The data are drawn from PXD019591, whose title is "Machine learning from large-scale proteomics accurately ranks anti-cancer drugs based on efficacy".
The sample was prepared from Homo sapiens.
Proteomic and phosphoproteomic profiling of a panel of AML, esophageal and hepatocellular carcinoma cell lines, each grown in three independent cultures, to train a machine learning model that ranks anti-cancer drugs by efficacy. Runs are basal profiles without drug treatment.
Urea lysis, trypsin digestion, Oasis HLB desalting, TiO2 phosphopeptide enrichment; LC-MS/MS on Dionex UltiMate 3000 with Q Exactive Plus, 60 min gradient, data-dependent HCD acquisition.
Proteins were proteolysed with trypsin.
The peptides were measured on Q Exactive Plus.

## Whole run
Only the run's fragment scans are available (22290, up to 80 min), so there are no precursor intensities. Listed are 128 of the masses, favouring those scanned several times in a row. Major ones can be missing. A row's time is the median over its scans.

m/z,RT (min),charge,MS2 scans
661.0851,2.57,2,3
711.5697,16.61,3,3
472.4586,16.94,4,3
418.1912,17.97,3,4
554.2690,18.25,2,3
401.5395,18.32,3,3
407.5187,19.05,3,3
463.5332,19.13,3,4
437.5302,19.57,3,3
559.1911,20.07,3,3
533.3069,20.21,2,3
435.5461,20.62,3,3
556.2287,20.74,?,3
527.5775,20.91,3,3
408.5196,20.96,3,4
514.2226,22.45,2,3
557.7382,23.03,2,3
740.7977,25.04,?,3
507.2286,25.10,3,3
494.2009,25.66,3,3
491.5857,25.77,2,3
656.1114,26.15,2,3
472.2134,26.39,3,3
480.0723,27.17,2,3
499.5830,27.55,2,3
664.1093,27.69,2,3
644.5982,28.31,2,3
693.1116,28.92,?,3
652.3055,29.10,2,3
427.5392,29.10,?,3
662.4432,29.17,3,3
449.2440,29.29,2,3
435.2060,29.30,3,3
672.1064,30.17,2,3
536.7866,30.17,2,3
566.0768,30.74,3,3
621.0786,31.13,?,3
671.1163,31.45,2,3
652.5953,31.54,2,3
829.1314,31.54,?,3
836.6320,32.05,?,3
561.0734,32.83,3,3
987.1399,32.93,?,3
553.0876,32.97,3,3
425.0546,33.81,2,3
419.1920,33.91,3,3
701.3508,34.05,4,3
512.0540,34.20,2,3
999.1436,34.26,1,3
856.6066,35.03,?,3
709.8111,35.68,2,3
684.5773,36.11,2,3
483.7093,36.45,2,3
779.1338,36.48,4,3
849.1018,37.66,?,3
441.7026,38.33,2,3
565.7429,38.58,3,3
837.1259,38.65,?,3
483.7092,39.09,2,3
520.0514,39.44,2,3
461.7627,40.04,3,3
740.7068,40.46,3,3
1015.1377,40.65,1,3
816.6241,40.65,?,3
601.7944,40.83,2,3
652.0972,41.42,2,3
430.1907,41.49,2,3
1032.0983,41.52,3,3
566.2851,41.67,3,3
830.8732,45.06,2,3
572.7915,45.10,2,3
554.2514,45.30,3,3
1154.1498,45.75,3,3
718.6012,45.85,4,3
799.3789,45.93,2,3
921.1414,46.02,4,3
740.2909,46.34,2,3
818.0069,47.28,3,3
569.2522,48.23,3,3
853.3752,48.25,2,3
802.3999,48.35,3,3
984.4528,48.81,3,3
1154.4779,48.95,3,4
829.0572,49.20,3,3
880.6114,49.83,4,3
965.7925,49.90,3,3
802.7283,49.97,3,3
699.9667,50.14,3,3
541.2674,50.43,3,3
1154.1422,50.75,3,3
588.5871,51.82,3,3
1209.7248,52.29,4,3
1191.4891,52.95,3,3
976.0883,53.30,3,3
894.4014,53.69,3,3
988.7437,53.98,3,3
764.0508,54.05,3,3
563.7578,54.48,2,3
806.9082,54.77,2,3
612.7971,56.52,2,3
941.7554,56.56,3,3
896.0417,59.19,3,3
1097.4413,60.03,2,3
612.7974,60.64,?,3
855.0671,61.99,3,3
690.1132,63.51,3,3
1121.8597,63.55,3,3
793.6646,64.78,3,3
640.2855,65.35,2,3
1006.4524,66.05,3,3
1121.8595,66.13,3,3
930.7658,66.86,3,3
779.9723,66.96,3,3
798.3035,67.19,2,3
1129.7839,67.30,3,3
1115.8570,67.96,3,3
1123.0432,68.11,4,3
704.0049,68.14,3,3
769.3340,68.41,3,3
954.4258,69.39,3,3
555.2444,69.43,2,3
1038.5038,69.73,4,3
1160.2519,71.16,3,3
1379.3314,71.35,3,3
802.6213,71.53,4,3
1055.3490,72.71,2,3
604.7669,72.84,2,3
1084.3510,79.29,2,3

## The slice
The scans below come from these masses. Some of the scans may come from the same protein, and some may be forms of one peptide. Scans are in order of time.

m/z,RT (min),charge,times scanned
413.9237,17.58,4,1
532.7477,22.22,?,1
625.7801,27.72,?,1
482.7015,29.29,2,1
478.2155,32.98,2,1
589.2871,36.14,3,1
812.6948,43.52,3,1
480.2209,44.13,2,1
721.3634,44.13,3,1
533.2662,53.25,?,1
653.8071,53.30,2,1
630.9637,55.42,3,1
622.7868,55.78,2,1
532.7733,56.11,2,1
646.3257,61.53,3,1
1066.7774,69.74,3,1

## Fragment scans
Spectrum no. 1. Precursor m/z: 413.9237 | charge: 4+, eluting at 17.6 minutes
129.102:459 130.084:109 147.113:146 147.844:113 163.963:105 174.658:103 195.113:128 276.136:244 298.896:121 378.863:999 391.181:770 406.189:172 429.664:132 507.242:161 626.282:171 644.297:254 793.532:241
Marked peaks:
  147.113 y1 +K
  406.189 y4 +SGD
  507.242 y5 +T
  644.297 y6 +H
  391.181 y7^2 +H
  276.136 b2 +KM(ox)
  129.102 y1-18
  130.084 y1-17
  626.282 y6-18
Peptide candidates: {"KM(ox)S(ph)QDSVHHTSGDK": "65%", "KM(ox)SQDS(ph)VHHTSGDK": "25%"}

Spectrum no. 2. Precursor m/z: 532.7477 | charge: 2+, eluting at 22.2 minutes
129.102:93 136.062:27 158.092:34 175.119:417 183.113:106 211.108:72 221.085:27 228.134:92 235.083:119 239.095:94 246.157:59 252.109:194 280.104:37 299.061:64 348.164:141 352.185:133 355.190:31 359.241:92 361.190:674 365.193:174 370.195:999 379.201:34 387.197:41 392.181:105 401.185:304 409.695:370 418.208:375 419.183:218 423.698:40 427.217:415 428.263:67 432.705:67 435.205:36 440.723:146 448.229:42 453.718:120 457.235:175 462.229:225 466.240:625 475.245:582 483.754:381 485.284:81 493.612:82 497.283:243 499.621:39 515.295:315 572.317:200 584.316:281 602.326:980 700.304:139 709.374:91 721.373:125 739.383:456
Marked peaks:
  175.119 y1 +R
  246.157 y2 +A
  359.241 y3 +L
  700.304 y6 +SSS(ph)
  419.183 y7^2 +H
  228.134 b2 +IN
  365.193 b3 +H
  158.092 y1-17
  428.263 y4-98
  515.295 y5-98
  602.326 y6-98
  739.383 y7-98
  370.195 y7-98^2
  427.217 y8-98^2
  211.108 b2-17
  348.164 b3-17
  252.109 int(NH)
Peptide candidates: {"INHSSS(ph)LAR": "80%", "INHSS(ph)SLAR": "15%"}

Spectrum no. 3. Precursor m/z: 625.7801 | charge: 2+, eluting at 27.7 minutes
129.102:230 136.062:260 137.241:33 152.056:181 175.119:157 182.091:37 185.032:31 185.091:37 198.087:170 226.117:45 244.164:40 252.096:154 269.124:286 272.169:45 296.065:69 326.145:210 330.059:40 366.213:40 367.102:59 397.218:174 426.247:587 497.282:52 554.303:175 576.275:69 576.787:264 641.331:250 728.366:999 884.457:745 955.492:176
Marked peaks:
  175.119 y1 +R
  426.247 y4 +PPG
  497.282 y5 +A
  554.303 y6 +G
  641.331 y7 +S
  728.366 y8 +S
  884.457 y10 +GV
  955.492 y11 +A
  296.065 b2 +S(ph)Q
  367.102 b3 +A
  198.087 b2-98
  269.124 b3-98
  326.145 b4-98
  576.787 parent-98^2
  226.117 int(GAP)
Peptide candidates: {"S(ph)QAGVSSGAPPGR": "99%"}

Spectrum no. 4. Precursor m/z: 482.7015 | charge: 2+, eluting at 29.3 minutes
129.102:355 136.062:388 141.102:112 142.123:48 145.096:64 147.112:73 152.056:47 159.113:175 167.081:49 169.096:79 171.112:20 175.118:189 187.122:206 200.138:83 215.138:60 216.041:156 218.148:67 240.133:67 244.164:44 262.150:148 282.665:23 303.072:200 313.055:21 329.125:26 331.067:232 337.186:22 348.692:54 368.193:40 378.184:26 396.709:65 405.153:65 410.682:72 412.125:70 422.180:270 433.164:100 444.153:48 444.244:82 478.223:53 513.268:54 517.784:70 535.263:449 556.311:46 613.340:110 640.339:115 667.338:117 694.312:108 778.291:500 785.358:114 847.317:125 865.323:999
Marked peaks:
  175.118 y1 +R
  262.150 y2 +S
  422.180 y3 +C(cam)
  535.263 y4 +I
  778.291 y5 +Y(ph)
  865.323 y6 +S
  433.164 y6^2
  405.153 y3-17
  847.317 y6-18
  169.096 b2-18
  412.125 b3-18
  159.113 a2
  303.072 int(SY(ph)-28)
  313.055 int(SY(ph)-18)
  331.067 int(SY(ph))
  444.153 int(SY(ph)I)
  216.041 immonium Y(ph)
Peptide candidates: {"VSY(ph)IC(cam)SR": "99%"}

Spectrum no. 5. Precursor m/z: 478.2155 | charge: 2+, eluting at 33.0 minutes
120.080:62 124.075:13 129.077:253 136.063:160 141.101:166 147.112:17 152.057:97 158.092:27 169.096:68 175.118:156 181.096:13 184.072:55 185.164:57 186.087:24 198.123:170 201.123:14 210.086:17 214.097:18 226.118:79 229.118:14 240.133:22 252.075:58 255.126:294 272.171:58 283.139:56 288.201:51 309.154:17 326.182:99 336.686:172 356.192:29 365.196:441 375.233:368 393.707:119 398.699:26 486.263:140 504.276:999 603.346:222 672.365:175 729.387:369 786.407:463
Marked peaks:
  175.118 y1 +R
  288.201 y2 +L
  375.233 y3 +S
  504.276 y4 +E
  603.346 y5 +V
  186.087 b3 +AGG
  486.263 y4-18
  672.365 y6-98
  336.686 y6-98^2
  729.387 y7-98
  365.196 y7-98^2
  786.407 y8-98
  393.707 y8-98^2
  158.092 a3
  201.123 int(SL)
  229.118 int(VE)
Peptide candidates: {"AGGS(ph)VESLR": "99%"}

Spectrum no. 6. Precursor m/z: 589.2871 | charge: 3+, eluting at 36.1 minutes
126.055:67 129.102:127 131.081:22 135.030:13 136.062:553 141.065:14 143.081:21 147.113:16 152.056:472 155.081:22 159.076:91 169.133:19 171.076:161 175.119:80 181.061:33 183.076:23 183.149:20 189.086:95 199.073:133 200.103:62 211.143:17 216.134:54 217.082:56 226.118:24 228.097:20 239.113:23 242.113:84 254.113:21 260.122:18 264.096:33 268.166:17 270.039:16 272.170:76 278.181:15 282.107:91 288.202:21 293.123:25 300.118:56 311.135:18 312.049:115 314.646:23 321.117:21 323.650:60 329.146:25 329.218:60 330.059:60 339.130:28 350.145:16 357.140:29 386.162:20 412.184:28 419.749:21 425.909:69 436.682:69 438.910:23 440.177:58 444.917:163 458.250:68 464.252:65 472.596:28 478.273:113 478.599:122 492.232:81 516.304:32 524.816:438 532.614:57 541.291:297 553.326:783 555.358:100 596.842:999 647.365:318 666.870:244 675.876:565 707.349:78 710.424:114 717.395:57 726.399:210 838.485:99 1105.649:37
Marked peaks: no ion series assigned
Peptide candidates: not identified

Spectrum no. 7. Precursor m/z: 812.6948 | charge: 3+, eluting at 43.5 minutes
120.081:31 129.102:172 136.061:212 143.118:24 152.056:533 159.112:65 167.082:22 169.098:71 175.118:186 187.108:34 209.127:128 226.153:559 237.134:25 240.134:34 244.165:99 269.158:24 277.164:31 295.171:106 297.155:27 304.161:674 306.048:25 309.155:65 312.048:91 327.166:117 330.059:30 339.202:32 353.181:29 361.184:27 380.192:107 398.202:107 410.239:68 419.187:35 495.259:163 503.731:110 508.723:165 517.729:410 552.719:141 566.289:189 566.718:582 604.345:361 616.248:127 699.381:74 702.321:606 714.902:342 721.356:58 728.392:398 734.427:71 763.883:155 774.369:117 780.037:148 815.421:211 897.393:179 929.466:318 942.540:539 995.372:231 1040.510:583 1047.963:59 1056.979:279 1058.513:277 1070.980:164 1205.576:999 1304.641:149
Marked peaks:
  175.118 y1 +R
  304.161 y2 +E
  419.187 y3 +D
  728.392 y6 +PVL
  815.421 y7 +S
  929.466 y8 +N
  1058.513 y9 +E
  1205.576 y10 +F
  1304.641 y11 +V
  721.356 y12^2 +H
  226.153 b2 +KP
  995.372 b9
  566.718 b10^2 +H
  616.248 b11^2 +V
  1056.979 y19-98^2
  209.127 b2-17
  897.393 b9-98
  517.729 b10-98^2
  780.037 parent-98^3
  237.134 int(HV)
  398.202 int(NSPV)
  120.081 immonium F
Peptide candidates: {"KPS(ph)TEGGEEHVFENSPVLDER": "55%", "KPST(ph)EGGEEHVFENSPVLDER": "40%"}

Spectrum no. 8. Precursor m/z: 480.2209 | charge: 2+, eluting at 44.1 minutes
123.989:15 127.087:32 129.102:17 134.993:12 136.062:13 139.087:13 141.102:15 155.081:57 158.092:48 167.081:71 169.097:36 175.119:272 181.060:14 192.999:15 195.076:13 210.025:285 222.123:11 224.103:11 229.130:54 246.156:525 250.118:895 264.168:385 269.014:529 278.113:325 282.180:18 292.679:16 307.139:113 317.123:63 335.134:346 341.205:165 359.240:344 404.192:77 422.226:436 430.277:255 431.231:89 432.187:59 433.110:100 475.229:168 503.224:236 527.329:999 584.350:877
Marked peaks:
  175.119 y1 +R
  246.156 y2 +A
  359.240 y3 +L
  430.277 y4 +A
  527.329 y5 +P
  264.168 y5^2
  584.350 y6 +G
  292.679 y6^2
  341.205 y7^2 +P
  433.110 b4
  158.092 y1-17
  229.130 y2-17
  181.060 b2-98
  278.113 b3-98
  335.134 b4-98
  432.187 b5-98
  503.224 b6-98
  431.231 parent-98^2
  127.087 int(PG-28)
  141.102 int(PA-28)
  155.081 int(PG)
  169.097 int(PA)
  282.180 int(PAL)
Peptide candidates: {"(pyro)-QS(ph)PGPALAR": "99%"}

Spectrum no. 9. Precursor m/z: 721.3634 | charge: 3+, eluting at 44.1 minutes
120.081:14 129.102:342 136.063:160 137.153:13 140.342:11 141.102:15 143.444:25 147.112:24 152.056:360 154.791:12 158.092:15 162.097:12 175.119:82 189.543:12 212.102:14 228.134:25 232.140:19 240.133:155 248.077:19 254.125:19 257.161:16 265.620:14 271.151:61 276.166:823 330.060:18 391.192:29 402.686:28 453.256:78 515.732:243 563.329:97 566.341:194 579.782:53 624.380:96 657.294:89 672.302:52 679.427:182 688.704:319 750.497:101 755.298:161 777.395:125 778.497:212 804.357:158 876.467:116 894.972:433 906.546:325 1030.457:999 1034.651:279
Marked peaks:
  175.119 y1 +R
  276.166 y2 +T
  391.192 y3 +D
  657.294 y5 +HE
  804.357 y6 +F
  402.686 y6^2
  1030.457 y8 +PE
  515.732 y8^2
  579.782 y9^2 +K
  271.151 b2 +NR
  777.395 b6
  876.467 b7 +V
  158.092 y1-17
  254.125 b2-17
  453.256 b4-98
  566.341 b5-98
  679.427 b6-98
  778.497 b7-98
  906.546 b8-98
  1034.651 b9-98
  894.972 b15-98^2
  688.704 parent-98^3
  228.134 int(VQ)
  257.161 int(QK)
  755.298 int(PEFHED)
  120.081 immonium F
Peptide candidates: {"NRLS(ph)LLVQKPEFHEDTR": "99%"}

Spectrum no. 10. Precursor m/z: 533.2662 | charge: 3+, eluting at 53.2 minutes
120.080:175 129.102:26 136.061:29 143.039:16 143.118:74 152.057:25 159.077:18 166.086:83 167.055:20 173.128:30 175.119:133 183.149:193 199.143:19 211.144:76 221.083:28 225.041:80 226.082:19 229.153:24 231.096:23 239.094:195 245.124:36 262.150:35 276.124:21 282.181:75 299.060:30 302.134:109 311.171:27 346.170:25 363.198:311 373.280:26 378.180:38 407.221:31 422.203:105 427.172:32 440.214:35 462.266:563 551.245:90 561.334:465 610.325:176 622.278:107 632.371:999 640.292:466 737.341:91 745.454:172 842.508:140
Marked peaks:
  175.119 y1 +R
  262.150 y2 +S
  363.198 y3 +T
  462.266 y4 +V
  561.334 y5 +V
  632.371 y6 +A
  745.454 y7 +I
  842.508 y8 +P
  245.124 y2-17
  346.170 y3-17
  183.149 int(PI-28)
  199.143 int(VV)
  211.144 int(PI)
  282.181 int(API)
Peptide candidates: {"SSTVT(ph)EAPIAVVTSR": "65%", "S(ph)STVTEAPIAVVTSR": "15%", "SS(ph)TVTEAPIAVVTSR": "10%", "SST(ph)VTEAPIAVVTSR": "10%"}

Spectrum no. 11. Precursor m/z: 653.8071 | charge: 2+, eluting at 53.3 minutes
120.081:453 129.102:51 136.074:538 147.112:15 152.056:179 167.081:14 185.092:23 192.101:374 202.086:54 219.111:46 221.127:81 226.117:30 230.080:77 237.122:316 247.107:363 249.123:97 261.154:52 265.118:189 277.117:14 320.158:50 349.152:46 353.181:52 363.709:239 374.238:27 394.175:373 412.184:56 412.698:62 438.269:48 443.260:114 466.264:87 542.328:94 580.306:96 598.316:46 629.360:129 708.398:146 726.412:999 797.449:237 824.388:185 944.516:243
Marked peaks:
  147.112 y1 +K
  261.154 y2 +N
  374.238 y3 +L
  824.388 y7
  412.698 y7^2
  265.118 b2 +YT
  412.184 b3 +F
  129.102 y1-18
  443.260 y4-98
  542.328 y5-98
  629.360 y6-98
  726.412 y7-98
  363.709 y7-98^2
  797.449 y8-98
  944.516 y9-98
  247.107 b2-18
  394.175 b3-18
  237.122 a2
  167.081 int(PS-18)
  185.092 int(PS)
  219.111 int(FA)
  221.127 int(TF-28)
  249.123 int(TF)
  320.158 int(TFA)
  120.081 immonium F
  136.074 immonium Y
Peptide candidates: {"YTFAPSVS(ph)LNK": "95%"}

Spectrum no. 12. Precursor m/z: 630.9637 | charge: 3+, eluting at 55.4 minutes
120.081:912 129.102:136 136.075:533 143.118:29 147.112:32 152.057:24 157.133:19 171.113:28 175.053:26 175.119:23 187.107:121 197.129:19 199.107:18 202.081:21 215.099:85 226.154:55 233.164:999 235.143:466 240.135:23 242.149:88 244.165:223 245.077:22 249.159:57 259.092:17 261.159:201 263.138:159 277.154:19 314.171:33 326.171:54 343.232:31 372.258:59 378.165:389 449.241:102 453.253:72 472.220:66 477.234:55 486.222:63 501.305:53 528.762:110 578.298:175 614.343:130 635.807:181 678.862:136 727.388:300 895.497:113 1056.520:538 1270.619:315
Marked peaks:
  147.112 y1 +K
  244.165 y2 +P
  372.258 y3 +K
  501.305 y4 +E
  261.159 b2 +FI
  129.102 y1-18
  226.154 y2-18
  242.149 y4-18^2
  472.220 y8-98^2
  1056.520 y9-98
  528.762 y9-98^2
  578.298 y10-98^2
  1270.619 y11-98
  635.807 y11-98^2
  233.164 a2
  235.143 int(YV-28)
  245.077 int(ED)
  249.159 int(IY-28)
  259.092 int(EE)
  263.138 int(YV)
  277.154 int(IY)
  314.171 int(VDV)
  378.165 int(YVD)
  477.234 int(YVDV)
  120.081 immonium F
  136.075 immonium Y
Peptide candidates: {"FIYVDVLS(ph)EDEEKPK": "99%"}

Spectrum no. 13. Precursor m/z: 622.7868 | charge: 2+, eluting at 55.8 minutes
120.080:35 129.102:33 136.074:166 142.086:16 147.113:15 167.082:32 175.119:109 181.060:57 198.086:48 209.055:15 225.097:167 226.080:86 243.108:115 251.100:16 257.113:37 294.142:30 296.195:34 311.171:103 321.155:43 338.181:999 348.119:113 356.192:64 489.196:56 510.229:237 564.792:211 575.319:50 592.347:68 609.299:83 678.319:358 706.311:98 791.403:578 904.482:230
Marked peaks:
  175.119 y1 +R
  338.181 y2 +Y
  510.229 y4 +GD
  609.299 y5 +V
  243.108 b2 +QN
  356.192 b3 +L
  321.155 y2-17
  678.319 y6-98
  791.403 y7-98
  904.482 y8-98
  225.097 b2-18
  226.080 b2-17
  136.074 immonium Y
Peptide candidates: {"QNLLS(ph)VGDYR": "99%"}

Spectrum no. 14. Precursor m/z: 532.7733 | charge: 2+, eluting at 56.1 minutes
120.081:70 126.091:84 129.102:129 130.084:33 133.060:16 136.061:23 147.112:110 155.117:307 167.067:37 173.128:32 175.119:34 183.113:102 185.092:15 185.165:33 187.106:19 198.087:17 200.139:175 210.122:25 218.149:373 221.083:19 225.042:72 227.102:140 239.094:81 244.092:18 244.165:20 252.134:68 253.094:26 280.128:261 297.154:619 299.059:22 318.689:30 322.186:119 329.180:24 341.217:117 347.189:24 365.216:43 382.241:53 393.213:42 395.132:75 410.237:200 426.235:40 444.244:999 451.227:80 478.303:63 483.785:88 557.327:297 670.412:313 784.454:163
Marked peaks:
  147.112 y1 +K
  218.149 y2 +A
  347.189 y3 +E
  444.244 y4 +P
  557.327 y5 +L
  670.412 y6 +L
  784.454 y7 +N
  395.132 b3 +S(ph)LN
  129.102 y1-18
  130.084 y1-17
  200.139 y2-18
  329.180 y3-18
  426.235 y4-18
  183.113 b2-98
  297.154 b3-98
  410.237 b4-98
  253.094 a2
  483.785 parent-98^2
  227.102 int(PE)
  341.217 int(LNL)
Peptide candidates: {"S(ph)LNLLPEAK": "99%"}

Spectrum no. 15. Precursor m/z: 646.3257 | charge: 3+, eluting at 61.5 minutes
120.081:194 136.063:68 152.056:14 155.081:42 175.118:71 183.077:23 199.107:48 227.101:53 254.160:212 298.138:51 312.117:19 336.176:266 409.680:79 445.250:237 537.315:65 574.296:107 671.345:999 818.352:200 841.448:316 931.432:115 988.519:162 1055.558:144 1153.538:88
Marked peaks:
  175.118 y1 +R
  445.250 y5
  574.296 y6 +E
  671.345 y7 +P
  336.176 y7^2
  841.448 y9 +GL
  988.519 y10 +F
  254.160 b2 +RP
  1153.538 b10
  818.352 b7-18
  409.680 b7-18^2
  931.432 b8-18
  1055.558 b10-98
  199.107 int(PE-28)
  227.101 int(PE)
  298.138 int(PEA)
  120.081 immonium F
Peptide candidates: {"RPS(ph)SLQSLFGLPEAAGAR": "45%", "RPSS(ph)LQSLFGLPEAAGAR": "40%", "RPSSLQS(ph)LFGLPEAAGAR": "5%"}

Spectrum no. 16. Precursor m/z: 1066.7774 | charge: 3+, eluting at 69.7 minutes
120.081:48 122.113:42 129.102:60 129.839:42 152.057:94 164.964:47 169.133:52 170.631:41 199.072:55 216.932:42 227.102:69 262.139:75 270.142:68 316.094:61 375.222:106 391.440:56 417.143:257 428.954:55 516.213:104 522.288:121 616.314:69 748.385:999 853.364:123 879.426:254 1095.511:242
Marked peaks:
  262.139 y2 +DK
  375.222 y3 +L
  522.288 y4 +F
  748.385 y6 +PE
  879.426 y7 +M
  129.102 y1-18
  853.364 y15-98^2
  316.094 b3-18
  417.143 b4-18
  516.213 b5-18
  227.102 int(PE)
  120.081 immonium F
Peptide candidates: {"DSMTVSEVTASISSPS(ph)EEDASEMPEFLDK": "55%", "DSMTVSEVTASISS(ph)PSEEDASEMPEFLDK": "15%"}

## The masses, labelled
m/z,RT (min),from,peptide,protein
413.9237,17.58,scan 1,KM(ox)S(ph)QDSVHHTSGDK (site uncertain),SKAP2
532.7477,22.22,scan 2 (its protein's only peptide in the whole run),INHSSS(ph)LAR (site uncertain),FRYL (rests on one peptide)
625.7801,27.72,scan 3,S(ph)QAGVSSGAPPGR,NUMA1
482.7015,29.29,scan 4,VSY(ph)IC(cam)SR,GSK3B (or a close relative)
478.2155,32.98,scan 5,AGGS(ph)VESLR,SASH1
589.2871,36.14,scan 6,no label,-
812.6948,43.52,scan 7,KPS(ph)TEGGEEHVFENSPVLDER (site uncertain),SASH1
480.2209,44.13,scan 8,(pyro)-QS(ph)PGPALAR,FOXK1
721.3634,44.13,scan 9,NRLS(ph)LLVQKPEFHEDTR,RGS18
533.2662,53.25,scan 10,SSTVT(ph)EAPIAVVTSR (site uncertain),NEK9
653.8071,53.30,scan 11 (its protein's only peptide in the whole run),YTFAPSVS(ph)LNK,PDLIM7 (rests on one peptide)
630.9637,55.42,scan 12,FIYVDVLS(ph)EDEEKPK,SASH1
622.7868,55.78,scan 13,QNLLS(ph)VGDYR,SMARCA5
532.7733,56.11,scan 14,S(ph)LNLLPEAK,APBA2
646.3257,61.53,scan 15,RPS(ph)SLQSLFGLPEAAGAR (site uncertain),CUX1
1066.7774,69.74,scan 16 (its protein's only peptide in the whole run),DSMTVSEVTASISSPS(ph)EEDASEMPEFLDK (uncertain),"LRBA, if the peptide is right (rests on one peptide)"

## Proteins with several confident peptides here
- Scans 5, 7 and 12: 3 peptides of SAM and SH3 domain-containing protein 1 (SASH1, O94885). These scans cover residues 283-303, 504-512 and 607-621 of its 1247 residues.